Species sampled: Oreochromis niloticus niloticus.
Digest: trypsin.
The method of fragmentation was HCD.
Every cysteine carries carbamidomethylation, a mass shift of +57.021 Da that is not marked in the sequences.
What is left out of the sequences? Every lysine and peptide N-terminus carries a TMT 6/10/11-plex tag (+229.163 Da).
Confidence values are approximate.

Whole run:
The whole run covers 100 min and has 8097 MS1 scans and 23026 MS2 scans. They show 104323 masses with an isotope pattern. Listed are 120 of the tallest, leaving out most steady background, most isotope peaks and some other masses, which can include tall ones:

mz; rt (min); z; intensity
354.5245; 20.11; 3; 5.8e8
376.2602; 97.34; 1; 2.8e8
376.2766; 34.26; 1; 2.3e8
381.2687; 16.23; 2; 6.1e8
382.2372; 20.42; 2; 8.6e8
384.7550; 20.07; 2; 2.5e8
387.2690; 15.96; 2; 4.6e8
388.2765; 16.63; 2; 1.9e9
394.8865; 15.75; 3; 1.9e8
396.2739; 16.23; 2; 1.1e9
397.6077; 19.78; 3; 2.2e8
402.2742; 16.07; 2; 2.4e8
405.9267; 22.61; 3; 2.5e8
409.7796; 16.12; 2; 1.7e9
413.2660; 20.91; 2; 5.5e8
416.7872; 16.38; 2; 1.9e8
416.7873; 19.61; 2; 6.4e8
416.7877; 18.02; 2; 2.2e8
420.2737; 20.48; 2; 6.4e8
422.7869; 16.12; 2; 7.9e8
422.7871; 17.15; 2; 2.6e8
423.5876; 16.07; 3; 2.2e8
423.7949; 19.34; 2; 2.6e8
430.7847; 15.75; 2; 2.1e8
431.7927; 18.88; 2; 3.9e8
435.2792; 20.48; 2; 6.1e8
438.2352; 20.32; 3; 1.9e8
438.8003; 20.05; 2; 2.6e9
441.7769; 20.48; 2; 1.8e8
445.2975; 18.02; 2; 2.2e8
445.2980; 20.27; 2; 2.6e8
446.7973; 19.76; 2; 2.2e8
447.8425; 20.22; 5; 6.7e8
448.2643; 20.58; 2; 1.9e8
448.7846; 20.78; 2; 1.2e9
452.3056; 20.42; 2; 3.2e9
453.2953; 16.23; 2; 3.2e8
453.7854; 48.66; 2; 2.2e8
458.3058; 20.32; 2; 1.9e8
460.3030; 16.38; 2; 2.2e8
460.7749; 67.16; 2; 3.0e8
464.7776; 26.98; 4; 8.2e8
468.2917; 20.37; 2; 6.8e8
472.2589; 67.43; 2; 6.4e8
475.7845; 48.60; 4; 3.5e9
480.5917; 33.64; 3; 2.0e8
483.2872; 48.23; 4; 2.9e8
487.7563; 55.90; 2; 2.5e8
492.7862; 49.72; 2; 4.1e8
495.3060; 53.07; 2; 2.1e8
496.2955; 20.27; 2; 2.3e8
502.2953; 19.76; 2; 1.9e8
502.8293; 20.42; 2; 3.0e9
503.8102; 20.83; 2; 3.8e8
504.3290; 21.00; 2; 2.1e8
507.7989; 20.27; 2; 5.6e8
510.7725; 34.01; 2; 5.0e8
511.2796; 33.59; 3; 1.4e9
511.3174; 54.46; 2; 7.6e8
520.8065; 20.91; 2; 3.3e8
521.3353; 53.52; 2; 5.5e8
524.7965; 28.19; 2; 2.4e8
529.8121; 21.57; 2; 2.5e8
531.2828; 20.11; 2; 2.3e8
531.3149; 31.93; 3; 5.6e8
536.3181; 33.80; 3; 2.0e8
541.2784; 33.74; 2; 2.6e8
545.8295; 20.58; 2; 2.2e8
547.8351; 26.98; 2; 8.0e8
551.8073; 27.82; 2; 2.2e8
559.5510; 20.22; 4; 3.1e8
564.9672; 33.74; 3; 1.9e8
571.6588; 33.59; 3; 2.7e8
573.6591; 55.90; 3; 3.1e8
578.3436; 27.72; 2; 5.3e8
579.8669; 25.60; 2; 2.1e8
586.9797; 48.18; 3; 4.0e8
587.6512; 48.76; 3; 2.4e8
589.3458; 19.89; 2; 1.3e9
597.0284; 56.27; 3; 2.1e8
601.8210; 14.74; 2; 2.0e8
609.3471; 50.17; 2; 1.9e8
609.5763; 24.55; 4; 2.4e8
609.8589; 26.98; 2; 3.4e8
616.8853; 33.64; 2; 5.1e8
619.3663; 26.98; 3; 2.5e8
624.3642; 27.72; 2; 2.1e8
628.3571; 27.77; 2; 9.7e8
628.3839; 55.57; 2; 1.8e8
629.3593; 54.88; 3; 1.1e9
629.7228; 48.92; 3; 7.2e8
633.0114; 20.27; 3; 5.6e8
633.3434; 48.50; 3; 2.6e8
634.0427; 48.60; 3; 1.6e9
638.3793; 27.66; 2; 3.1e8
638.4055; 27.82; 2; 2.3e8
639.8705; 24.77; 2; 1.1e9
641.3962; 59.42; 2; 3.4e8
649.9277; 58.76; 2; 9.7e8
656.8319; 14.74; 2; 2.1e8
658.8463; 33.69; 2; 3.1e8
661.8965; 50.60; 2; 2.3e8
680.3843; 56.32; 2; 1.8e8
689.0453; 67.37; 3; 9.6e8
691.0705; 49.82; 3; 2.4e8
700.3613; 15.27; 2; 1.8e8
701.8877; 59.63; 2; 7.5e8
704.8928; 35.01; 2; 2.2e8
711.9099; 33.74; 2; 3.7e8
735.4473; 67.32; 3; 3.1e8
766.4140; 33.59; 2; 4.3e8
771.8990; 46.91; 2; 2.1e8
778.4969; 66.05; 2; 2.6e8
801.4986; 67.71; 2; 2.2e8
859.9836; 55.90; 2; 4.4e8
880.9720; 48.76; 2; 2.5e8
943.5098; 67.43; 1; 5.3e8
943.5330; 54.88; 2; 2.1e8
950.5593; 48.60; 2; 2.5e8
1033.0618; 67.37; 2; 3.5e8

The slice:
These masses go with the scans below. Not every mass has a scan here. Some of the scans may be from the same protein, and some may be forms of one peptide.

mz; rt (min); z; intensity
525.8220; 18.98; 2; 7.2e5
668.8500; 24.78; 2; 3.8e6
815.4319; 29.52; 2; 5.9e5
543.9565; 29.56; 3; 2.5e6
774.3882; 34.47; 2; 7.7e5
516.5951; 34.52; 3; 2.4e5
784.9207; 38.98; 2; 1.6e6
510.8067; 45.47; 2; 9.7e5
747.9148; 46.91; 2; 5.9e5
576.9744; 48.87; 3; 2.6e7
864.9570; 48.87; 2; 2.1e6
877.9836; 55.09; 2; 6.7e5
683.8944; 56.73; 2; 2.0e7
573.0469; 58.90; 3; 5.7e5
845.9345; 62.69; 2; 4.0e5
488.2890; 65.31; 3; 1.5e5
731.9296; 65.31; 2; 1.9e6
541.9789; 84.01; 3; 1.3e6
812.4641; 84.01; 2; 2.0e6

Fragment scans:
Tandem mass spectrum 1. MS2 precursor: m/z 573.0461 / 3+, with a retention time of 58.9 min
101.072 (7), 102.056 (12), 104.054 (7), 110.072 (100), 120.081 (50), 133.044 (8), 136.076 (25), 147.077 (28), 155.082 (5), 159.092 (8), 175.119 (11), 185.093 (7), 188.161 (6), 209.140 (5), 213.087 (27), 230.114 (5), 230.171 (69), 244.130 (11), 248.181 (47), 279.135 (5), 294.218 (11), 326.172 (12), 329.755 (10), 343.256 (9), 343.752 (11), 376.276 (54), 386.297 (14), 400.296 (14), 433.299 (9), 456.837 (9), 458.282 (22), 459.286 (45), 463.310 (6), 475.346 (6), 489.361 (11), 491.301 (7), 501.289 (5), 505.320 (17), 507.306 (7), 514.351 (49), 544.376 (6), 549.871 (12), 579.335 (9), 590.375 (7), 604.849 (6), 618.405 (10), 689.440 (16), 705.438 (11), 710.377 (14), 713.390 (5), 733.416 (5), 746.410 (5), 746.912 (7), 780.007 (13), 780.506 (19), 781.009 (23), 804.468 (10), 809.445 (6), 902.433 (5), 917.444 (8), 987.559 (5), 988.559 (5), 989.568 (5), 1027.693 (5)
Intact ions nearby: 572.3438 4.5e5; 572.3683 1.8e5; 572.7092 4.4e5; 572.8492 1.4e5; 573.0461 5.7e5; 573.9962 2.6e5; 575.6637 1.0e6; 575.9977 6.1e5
Assigned peaks: y1 +K 376.276; y2 +E 505.320; y3 +I 618.405; y4 +A 689.440; y5 +D 804.468; b1++ +K 294.218; b2++ +V 343.752; b3++ +L 400.296; b4++ +L 456.837; b5 +D 1027.693; b5++ 514.351; b6++ +A 549.871; y7-NH3++ 507.306; imm. E 102.056; tag ion 230.171
Candidates:
#1 KVLLDAIEK picked at isotope +1, 99%
From: Pre-mRNA-processing factor 39 (PRPF39, I3IWV0)

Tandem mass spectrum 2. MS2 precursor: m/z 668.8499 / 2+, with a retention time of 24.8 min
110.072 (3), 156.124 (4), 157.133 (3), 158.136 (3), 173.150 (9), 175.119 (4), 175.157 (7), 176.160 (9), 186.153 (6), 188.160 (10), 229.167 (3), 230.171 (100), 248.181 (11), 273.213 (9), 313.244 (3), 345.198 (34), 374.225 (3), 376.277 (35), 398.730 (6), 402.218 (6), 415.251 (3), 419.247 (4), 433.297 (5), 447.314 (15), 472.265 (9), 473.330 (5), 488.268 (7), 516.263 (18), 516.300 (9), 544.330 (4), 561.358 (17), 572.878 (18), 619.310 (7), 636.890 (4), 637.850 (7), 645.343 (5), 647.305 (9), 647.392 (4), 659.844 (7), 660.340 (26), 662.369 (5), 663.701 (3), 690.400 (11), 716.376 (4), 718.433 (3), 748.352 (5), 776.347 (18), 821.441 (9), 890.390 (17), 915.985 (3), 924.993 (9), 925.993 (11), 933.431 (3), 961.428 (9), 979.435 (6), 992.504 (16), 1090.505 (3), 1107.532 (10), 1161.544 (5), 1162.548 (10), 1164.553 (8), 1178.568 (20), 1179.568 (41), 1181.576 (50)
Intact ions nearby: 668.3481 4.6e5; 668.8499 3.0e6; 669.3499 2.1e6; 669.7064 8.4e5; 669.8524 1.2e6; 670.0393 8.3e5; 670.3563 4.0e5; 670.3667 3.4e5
Assigned peaks: y1 +K 376.277; y2 +A 447.314; y3 +N 561.358; y4 +E 690.400; y5 +M 821.441; y7 +GN 992.504; b1 +D 345.198; b2 +G 402.218; b3 +N 516.263; b4 +M 647.305; b5 +E 776.347; b6 +N 890.390; b7 +A 961.428; y3-NH3 544.330; a2 374.225; a3 488.268; a4 619.310; a5 748.352; a7 933.431; precursor-H2O++ 659.844; precursor-NH3++ 660.340; tag ion 230.171
Candidates:
#1 DGNMENAK, 99%
From: Syntaxin binding protein 3 (STXBP3, I3JNS7)

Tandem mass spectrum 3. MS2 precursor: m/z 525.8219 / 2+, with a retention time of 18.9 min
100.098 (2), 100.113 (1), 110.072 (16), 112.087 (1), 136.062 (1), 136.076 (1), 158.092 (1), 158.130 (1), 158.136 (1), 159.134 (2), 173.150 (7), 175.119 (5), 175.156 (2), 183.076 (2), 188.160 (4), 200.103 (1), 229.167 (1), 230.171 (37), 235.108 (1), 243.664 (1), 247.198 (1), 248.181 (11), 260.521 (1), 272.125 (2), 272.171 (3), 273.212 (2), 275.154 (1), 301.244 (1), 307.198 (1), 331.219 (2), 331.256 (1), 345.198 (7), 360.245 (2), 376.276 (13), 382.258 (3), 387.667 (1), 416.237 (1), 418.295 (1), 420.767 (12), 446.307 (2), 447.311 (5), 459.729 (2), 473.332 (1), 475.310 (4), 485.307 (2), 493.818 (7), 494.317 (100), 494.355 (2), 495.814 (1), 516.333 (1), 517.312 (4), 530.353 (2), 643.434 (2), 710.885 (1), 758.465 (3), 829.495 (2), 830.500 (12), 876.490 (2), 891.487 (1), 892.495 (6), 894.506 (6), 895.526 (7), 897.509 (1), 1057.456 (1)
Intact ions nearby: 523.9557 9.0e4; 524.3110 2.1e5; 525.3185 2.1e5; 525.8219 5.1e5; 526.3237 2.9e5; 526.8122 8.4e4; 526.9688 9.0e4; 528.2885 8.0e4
Assigned peaks: none made
Candidates: unknown

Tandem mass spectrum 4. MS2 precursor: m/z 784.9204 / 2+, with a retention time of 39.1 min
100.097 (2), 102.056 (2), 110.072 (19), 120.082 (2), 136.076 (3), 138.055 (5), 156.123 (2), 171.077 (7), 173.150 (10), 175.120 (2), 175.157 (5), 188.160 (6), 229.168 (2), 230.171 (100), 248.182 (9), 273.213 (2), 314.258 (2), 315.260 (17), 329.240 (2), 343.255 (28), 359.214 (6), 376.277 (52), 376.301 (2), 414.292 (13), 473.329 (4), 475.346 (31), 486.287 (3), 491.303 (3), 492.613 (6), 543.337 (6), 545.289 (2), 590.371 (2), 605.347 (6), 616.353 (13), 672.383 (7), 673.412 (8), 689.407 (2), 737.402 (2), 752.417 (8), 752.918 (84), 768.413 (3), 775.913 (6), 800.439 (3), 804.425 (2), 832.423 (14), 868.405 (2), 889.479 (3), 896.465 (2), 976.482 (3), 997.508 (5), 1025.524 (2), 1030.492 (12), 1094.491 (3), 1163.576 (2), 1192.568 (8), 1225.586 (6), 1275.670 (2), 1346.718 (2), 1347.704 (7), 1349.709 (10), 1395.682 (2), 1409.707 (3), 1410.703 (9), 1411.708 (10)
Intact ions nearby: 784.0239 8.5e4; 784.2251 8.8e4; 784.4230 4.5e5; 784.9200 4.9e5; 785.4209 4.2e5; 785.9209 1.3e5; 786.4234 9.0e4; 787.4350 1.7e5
Assigned peaks: y1 +K 376.277; y2 +D 491.303; y3 +N 605.347; y4 +Y 768.413; y5 +Q 896.465; y6 +E 1025.524; y8 +AE 1225.586; b1 +I 343.255; b2 +A 414.292; b3 +E 543.337; b4 +E 672.383; b5 +Q 800.439; b8 +YND 1192.568; a1 315.260; precursor-NH3++ 775.913; imm. E 102.056; imm. Y 136.076; tag ion 230.171
Candidates:
#1 IAEEQYNDK picked at isotope +1, 90%
From: Endoplasmin (HSP90B1, A0A669BCF4)

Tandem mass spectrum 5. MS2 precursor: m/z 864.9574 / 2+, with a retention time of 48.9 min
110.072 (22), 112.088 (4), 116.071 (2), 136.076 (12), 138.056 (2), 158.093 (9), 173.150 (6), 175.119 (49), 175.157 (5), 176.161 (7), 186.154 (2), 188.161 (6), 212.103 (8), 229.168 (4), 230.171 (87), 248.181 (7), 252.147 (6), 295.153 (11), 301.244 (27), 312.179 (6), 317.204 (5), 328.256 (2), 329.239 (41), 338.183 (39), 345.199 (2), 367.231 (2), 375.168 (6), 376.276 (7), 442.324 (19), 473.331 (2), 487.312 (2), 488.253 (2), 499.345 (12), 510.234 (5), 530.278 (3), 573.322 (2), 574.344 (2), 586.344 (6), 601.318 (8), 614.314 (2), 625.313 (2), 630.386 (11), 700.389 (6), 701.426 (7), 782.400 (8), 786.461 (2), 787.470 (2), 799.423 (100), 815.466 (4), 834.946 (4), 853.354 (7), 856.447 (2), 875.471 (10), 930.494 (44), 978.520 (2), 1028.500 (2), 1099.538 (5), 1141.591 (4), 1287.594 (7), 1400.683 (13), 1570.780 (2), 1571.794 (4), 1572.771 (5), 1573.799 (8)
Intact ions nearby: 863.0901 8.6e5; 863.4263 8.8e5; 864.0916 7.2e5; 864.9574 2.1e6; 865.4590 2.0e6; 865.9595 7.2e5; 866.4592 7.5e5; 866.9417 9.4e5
Assigned peaks: y1 +R 175.119; y2 +H 312.179; y6 799.423; y8 +ND 1028.500; y9 +A 1099.538; y11 +GM 1287.594; y12 +L 1400.683; b1 +V 329.239; b2 +L 442.324; b3 +G 499.345; b4 +M 630.386; b5 +A 701.426; b6 +N 815.466; b7 +D 930.494; b9 +PN 1141.591; y1-NH3 158.093; y2-NH3 295.153; y6-NH3 782.400; a1 301.244; a6 787.470; precursor-NH3++ 856.447; int(PN) 212.103; int(PNY) 375.168; int(PNYL) 488.253; int(PNYLH) 625.313; imm. H 110.072; imm. R-NH3 112.088; imm. Y 136.076; tag ion 230.171
Candidates:
#1 VLGMANDPNYLHR, 99%
From: Protein phosphatase 2, regulatory subunit A, beta a (PPP2R1B, I3JFS5)

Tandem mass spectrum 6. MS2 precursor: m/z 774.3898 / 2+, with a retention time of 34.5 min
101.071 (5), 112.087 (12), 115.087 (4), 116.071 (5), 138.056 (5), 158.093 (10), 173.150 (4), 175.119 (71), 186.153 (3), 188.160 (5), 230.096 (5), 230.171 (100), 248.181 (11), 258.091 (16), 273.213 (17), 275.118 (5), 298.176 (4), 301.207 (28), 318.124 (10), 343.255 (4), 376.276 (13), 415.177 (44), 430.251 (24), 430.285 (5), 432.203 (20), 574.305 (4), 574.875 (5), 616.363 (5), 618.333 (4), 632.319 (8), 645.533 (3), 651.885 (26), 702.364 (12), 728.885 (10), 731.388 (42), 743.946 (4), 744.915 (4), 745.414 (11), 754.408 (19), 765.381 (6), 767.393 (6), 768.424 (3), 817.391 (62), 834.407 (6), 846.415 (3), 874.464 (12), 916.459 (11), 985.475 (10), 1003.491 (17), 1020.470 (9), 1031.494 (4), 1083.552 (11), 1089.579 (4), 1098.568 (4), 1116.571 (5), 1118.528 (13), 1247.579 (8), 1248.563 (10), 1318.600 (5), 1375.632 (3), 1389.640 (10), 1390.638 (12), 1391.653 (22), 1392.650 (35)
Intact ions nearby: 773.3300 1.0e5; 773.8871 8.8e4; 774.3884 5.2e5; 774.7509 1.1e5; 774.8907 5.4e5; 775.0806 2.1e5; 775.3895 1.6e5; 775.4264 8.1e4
Assigned peaks: y1 +R 175.119; y3 +PC 432.203; y5 +SL 632.319; y6 +V 731.388; y7 +D 846.415; y9 +GQ 1031.494; y10 +S 1118.528; y11 +E 1247.579; b1 +A 301.207; b2 +E 430.251; b4 +SG 574.305; b5 +Q 702.364; b6 +D 817.391; b7 +V 916.459; b8 +S 1003.491; b9 +L 1116.571; y1-NH3 158.093; y2-NH3 318.124; y3-NH3 415.177; b8-H2O 985.475; b9-H2O 1098.568; a1 273.213; precursor-H2O++ 765.381; int(PC-CO) 230.096; int(PC) 258.091; int(SLP) 298.176; imm. Q 101.071; imm. R-NH3 112.087; tag ion 230.171
Candidates:
#1 AESGQDVSLPCR, 99%
From: Ig-like domain-containing protein (A0A669BHA4)

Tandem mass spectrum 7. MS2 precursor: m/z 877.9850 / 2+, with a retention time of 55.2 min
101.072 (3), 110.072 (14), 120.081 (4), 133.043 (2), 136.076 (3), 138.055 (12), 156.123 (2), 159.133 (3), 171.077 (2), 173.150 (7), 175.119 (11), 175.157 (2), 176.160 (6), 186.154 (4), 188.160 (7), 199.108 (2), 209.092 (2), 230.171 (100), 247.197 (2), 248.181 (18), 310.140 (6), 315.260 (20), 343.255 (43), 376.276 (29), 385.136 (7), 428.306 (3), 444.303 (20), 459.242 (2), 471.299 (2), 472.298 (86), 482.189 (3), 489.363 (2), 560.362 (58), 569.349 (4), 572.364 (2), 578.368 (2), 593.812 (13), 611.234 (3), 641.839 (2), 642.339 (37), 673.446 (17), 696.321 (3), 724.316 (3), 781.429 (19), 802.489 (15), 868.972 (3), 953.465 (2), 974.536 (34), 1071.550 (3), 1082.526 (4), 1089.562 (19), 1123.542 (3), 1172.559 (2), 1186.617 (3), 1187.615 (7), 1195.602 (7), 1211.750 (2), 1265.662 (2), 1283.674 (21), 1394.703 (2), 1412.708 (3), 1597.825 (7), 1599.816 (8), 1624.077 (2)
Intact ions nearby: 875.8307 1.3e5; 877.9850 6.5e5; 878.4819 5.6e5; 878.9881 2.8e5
Assigned peaks: y1 +K 376.276; y3 +PS 560.362; y4 +L 673.446; y5 +E 802.489; y7 +GD 974.536; y8 +N[Deamidated] 1089.562; y9 +P 1186.617; y9++ 593.812; y10 +P 1283.674; y10++ 642.339; y11 +E 1412.708; b1 +L 343.255; b2 +E 472.298; b3 +P 569.349; b5 +PN[Deamidated] 781.429; b8 +GDE 1082.526; b9 +L 1195.602; y8-H2O 1071.550; y10-H2O 1265.662; y11-H2O 1394.703; a1 315.260; a2 444.303; precursor-H2O++ 868.972; int(PPN[Deamidated]) 310.140; int(PN[Deamidated]GD) 385.136; int(PPN[Deamidated]GD) 482.189; int(PPN[Deamidated]GDE) 611.234; tag ion 230.171
Candidates:
#1 LEPPN[Deamidated]GDELPSK, 99%
From: Aconitate hydratase, mitochondrial (ACO2, A0A669B5M5)

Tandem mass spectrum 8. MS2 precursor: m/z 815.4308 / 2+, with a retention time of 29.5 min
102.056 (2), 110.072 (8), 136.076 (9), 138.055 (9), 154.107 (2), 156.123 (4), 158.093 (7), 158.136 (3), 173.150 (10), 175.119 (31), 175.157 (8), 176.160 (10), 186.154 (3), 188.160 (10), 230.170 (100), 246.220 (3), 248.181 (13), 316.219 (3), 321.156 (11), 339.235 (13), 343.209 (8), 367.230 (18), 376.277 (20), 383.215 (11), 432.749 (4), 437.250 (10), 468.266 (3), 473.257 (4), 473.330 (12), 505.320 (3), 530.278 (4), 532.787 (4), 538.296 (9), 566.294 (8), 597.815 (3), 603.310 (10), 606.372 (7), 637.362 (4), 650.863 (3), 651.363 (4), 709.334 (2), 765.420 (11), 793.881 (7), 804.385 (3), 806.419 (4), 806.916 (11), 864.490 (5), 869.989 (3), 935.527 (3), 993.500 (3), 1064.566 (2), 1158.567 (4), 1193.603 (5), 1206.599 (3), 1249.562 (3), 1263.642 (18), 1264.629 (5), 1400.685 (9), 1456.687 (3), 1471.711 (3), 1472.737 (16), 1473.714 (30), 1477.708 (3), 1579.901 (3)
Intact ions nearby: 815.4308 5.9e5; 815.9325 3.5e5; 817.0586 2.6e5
Assigned peaks: y1 +R 175.119; y3 +VY 437.250; y4 +E 566.294; y8 993.500; y10 +NV 1206.599; y11 +G 1263.642; b1 +H 367.230; b3 +GN 538.296; b4 +V 637.362; b5 +Q 765.420; b6 +V 864.490; b6++ 432.749; b7 +A 935.527; b7++ 468.266; b8 +E 1064.566; b8++ 532.787; b9 +E 1193.603; y1-NH3 158.093; y2-NH3 321.156; a1 339.235; precursor-H2O++ 806.419; precursor-NH3++ 806.916; imm. E 102.056; imm. H 110.072; imm. Y 136.076; tag ion 230.170
Candidates:
#1 HGNVQVAEEVYR, 99%
From: Pre-mRNA-processing factor 39 (PRPF39, I3IWV0)

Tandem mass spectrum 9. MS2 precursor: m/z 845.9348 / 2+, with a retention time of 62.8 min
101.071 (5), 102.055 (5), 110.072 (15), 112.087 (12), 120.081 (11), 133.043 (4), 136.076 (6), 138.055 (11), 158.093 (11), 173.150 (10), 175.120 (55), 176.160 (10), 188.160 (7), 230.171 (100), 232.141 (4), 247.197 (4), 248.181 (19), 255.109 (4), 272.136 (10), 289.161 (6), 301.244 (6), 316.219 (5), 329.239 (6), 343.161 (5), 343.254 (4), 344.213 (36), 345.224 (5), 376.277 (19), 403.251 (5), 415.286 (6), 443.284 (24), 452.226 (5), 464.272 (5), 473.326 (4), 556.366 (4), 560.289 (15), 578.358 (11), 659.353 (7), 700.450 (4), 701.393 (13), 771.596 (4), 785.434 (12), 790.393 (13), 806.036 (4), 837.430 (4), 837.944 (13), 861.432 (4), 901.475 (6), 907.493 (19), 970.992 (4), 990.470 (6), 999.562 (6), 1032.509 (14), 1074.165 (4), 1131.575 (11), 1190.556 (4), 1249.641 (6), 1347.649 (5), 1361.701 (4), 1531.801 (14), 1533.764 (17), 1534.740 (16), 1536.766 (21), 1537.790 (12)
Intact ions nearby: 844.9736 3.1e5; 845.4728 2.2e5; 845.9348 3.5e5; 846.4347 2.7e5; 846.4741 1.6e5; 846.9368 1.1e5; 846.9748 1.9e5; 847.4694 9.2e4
Assigned peaks: y1 +R 175.120; y3 +VA 345.224; y6 +LNE 701.393; y8 +AE 901.475; y9 +M 1032.509; y10 +V 1131.575; y12 +SE 1347.649; b1 +N 344.213; b3 +SE 560.289; b4 +V 659.353; b5 +M 790.393; b6 +A 861.432; b7 +E 990.470; y1-NH3 158.093; a1 316.219; a2 403.251; precursor-NH3++ 837.430; int(NEV) 343.161; imm. E 102.055; imm. R-NH3 112.087; tag ion 230.171
Candidates:
#1 NSEVMAELNEVAR, 99%
From: Interferon regulatory factor 2 binding protein 1 (IRF2BP1, I3KXW5)

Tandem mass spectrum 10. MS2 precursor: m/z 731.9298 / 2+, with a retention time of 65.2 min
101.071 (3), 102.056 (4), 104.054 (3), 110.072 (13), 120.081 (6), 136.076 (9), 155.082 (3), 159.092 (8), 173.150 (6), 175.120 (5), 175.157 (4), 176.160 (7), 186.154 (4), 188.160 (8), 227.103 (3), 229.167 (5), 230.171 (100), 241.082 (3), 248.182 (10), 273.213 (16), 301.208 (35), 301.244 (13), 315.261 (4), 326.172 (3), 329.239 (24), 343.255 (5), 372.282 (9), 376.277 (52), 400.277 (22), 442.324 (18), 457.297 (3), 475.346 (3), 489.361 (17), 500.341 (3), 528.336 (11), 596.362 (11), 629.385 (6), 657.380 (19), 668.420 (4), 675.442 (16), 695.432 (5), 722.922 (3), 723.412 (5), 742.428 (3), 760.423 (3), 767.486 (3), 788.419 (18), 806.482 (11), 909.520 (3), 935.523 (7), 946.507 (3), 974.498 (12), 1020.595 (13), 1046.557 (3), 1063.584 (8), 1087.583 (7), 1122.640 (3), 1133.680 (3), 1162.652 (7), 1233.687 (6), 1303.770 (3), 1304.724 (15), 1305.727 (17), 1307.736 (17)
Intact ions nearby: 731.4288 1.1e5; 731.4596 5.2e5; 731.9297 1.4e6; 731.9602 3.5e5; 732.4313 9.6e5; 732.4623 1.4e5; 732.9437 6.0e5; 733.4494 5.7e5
Assigned peaks: y1 +K 376.277; y2 +L 489.361; y3 +W 675.442; y4 +M 806.482; y5 +E 935.523; y6 +Q 1063.584; y7 +V 1162.652; b1 +A 301.208; b2 +V 400.277; b3 +Q 528.336; b4 +E 657.380; b5 +M 788.419; b6 +W 974.498; b7 +L 1087.583; y6-NH3 1046.557; a1 273.213; a2 372.282; a3 500.341; a4 629.385; a5 760.423; a6 946.507; precursor-H2O++ 722.922; precursor-NH3++ 723.412; imm. Q 101.071; imm. E 102.056; imm. M 104.054; imm. W 159.092; tag ion 230.171
Candidates:
#1 AVQEMWLK, 99%
From: Enoyl-CoA delta isomerase 1, mitochondrial (ECI1, A0A669EVV5)

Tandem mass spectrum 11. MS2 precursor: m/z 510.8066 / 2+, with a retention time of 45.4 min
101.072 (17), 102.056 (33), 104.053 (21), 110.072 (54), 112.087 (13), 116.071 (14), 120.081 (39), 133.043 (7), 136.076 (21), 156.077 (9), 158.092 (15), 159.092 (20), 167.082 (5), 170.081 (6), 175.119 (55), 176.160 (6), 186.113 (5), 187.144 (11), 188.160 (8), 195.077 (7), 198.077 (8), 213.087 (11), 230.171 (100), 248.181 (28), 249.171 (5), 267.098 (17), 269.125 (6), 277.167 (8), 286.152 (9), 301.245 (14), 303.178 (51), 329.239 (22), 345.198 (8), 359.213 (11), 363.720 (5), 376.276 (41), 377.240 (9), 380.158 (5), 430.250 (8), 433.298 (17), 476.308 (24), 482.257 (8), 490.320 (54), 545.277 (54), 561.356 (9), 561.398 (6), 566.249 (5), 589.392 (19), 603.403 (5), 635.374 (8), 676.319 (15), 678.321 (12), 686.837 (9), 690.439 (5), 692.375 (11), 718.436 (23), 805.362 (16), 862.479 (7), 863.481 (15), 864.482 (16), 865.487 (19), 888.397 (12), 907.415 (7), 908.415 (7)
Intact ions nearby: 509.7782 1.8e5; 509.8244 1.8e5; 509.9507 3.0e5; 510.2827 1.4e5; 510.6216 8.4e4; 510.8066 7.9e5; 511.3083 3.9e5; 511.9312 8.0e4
Assigned peaks: none made
Candidates: no reliable match

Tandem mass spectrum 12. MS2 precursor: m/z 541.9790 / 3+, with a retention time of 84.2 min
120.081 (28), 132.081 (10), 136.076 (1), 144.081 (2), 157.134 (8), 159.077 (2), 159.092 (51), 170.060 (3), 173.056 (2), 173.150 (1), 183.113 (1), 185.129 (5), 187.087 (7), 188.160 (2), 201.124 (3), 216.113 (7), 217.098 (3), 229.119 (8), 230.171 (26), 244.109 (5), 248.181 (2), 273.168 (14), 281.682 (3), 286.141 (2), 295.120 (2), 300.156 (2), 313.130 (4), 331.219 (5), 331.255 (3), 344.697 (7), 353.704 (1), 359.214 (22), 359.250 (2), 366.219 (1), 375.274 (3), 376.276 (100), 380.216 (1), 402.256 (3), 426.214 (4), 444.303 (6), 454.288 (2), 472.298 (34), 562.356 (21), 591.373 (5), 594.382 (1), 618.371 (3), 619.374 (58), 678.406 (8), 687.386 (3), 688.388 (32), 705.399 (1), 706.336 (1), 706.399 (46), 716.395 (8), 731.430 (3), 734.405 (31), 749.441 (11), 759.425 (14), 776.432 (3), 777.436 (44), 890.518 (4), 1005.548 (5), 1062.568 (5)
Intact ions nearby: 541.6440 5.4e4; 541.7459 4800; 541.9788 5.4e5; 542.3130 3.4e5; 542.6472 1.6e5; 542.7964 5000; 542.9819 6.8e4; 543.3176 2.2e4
Assigned peaks: y1 +K 376.276; y2 +W 562.356; y2++ 281.682; b1 +E 359.214; b2 +L 472.298; b4 +FS 706.399; b5 +A 777.436; b6 +L 890.518; y1-NH3 359.250; y2-NH3++ 273.168; y4-NH3 716.395; b2-H2O 454.288; b4-H2O 688.388; b5-H2O 759.425; a1 331.219; a2 444.303; a3 591.373; a4 678.406; a5 749.441; int(AL-CO) 157.134; int(SA) 159.077; int(AL) 185.129; int(GW-CO) 216.113; int(GW) 244.109; imm. F 120.081; imm. W 159.092; tag ion 230.171
Candidates:
#1 ELFSALNGWK picked at isotope +1, 90%
From: Grancalcin (GCA, I3KPH5)

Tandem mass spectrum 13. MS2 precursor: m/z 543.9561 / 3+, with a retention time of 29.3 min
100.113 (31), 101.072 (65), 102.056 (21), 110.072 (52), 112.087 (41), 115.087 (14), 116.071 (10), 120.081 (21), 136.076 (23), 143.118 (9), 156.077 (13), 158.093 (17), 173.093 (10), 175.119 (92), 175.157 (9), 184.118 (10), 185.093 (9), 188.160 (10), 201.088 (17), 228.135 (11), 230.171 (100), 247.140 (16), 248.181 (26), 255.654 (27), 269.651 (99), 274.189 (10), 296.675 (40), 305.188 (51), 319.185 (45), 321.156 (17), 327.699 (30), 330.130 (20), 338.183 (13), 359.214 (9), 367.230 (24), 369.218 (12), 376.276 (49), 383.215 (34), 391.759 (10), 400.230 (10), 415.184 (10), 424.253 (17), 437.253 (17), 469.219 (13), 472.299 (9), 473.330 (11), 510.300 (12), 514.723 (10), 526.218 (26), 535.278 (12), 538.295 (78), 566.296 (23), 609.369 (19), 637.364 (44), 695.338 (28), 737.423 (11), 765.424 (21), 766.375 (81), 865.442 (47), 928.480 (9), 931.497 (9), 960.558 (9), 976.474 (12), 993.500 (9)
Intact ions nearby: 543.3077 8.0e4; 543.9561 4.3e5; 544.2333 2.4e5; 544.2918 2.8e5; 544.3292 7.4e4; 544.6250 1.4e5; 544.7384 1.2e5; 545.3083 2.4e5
Same neutral mass as scan 8, at another charge and at about the same time. Recurring here: that scan's b1, b3, b4, b5, y1, y3, y4 and y8.
Assigned peaks: y1 +R 175.119; y2 +Y 338.183; y3 +V 437.253; y4 +E 566.296; y5 +E 695.338; y6 +A 766.375; y7 +V 865.442; y8 +Q 993.500; b1 +H 367.230; b1++ 184.118; b2 +G 424.253; b3 +N 538.295; b3++ 269.651; b4 +V 637.364; b4++ 319.185; b5 +Q 765.424; b5++ 383.215; y1-NH3 158.093; y2-NH3 321.156; y8-NH3 976.474; a3 510.300; a4 609.369; a5 737.423; int(AE-CO) 173.093; int(AE) 201.088; int(VQ) 228.135; int(AEE) 330.130; imm. Q 101.072; imm. E 102.056; imm. H 110.072; imm. R-NH3 112.087; imm. Y 136.076; tag ion 230.171
Candidates:
#1 HGNVQVAEEVYR, 99%
From: Pre-mRNA-processing factor 39 (PRPF39, I3IWV0)

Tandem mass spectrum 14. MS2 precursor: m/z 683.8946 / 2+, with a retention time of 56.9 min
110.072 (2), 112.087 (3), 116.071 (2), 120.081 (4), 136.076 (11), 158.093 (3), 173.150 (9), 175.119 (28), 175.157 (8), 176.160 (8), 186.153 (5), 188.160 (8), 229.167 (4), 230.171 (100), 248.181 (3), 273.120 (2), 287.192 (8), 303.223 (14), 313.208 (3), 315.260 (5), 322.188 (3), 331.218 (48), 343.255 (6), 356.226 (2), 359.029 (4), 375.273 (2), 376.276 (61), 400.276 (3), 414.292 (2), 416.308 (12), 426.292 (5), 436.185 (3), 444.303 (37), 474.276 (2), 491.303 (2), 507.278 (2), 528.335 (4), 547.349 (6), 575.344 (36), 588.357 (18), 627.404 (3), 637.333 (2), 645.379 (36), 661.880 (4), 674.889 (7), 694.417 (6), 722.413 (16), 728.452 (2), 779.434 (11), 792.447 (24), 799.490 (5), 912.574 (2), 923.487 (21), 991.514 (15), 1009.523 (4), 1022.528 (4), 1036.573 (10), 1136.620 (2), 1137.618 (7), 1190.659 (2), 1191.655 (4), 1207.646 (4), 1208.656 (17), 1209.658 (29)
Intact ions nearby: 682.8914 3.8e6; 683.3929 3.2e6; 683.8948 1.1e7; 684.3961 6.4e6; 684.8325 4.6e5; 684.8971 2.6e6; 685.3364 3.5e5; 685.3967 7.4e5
Assigned peaks: y1 +R 175.119; y5 637.333; y9 1022.528; b1 +L 343.255; b2 +A 414.292; b3 +N 528.335; b4 +V 627.404; b5 +T 728.452; b6 +A 799.490; b7 +I 912.574; b9 +YD 1190.659; y1-NH3 158.093; y2-NH3 273.120; y3-NH3 436.185; a1 315.260; imm. R-NH3 112.087; imm. Y 136.076; tag ion 230.171; b9 isotope 1191.655
Candidates:
#1 LANVTAIYDR picked at isotope +2, 90%
From: Pre-mRNA-processing factor 39 (PRPF39, I3IWV0)

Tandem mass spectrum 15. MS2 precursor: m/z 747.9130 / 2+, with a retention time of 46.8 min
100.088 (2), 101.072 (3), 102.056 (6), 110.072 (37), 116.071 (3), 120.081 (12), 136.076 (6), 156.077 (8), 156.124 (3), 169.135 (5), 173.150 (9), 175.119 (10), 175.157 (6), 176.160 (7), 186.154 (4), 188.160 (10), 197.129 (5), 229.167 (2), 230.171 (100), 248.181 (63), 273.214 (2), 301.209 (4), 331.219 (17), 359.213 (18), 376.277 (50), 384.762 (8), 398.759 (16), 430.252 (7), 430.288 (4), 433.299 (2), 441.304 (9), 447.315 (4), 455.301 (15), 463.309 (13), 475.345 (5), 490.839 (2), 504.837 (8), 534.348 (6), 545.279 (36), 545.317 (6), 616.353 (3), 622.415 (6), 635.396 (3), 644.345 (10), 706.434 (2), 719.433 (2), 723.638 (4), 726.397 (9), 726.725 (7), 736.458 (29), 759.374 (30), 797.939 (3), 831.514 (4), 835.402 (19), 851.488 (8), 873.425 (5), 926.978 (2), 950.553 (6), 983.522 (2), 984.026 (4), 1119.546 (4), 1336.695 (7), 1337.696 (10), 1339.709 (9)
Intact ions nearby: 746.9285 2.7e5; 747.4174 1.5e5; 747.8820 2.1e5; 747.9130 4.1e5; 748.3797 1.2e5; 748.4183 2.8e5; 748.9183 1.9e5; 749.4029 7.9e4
Assigned peaks: y1 +K 376.277; y2 +V 475.345; y3 +F 622.415; y4 +N 736.458; y5 +N[Deamidated] 851.488; y6 +V 950.553; b1 +E 359.213; b2 +A 430.252; b3 +D 545.279; b4 +V 644.345; b5 +N[Deamidated] 759.374; b6 +N 873.425; b8 +FV 1119.546; y4-NH3 719.433; a1 331.219; a4 616.353; imm. E 102.056; imm. F 120.081; tag ion 230.171
Candidates:
#1 EADVN[Deamidated]NFVK, 99%
From: Enoyl-CoA delta isomerase 1, mitochondrial (ECI1, A0A669EVV5)

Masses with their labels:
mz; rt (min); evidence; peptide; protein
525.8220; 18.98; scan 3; no label; -
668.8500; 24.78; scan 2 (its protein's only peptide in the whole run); DGNMENAK; STXBP3 (rests on one peptide)
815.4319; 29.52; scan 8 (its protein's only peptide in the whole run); HGNVQVAEEVYR; PRPF39 (rests on one peptide)
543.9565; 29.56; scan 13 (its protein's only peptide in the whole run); HGNVQVAEEVYR; PRPF39 (rests on one peptide)
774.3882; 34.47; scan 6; AESGQDVSLPCR; Ig-like domain-containing protein (A0A669BHA4)
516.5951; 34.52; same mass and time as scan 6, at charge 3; AESGQDVSLPCR; Ig-like domain-containing protein (A0A669BHA4)
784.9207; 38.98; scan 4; IAEEQYNDK picked at isotope +1; HSP90B1
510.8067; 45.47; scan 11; no label; -
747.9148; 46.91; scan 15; EADVN[Deamidated]NFVK; ECI1
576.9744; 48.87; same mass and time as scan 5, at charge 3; VLGMANDPNYLHR; PPP2R1B
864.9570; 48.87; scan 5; VLGMANDPNYLHR; PPP2R1B
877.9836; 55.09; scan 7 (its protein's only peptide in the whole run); LEPPN[Deamidated]GDELPSK; ACO2 (rests on one peptide)
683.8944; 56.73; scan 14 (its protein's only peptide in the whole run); LANVTAIYDR picked at isotope +2; PRPF39 (rests on one peptide)
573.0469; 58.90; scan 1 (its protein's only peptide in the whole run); KVLLDAIEK picked at isotope +1; PRPF39 (rests on one peptide)
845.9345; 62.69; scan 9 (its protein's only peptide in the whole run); NSEVMAELNEVAR; IRF2BP1 (rests on one peptide)
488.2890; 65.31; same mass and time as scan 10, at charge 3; AVQEMWLK; ECI1
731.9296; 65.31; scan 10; AVQEMWLK; ECI1
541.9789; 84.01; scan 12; ELFSALNGWK picked at isotope +1; GCA
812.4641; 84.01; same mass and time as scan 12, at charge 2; ELFSALNGWK picked at isotope +1; GCA

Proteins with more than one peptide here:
- Scans 1, 8, 13 and 14: 3 peptides of Pre-mRNA-processing factor 39 (PRPF39, I3IWV0). These scans cover residues 235-246, 315-324 and 612-620 of its 778 residues.
- Scans 10 and 15: 2 peptides of Enoyl-CoA delta isomerase 1, mitochondrial (ECI1, A0A669EVV5). These scans cover residues 128-135 and 272-280 of its 303 residues.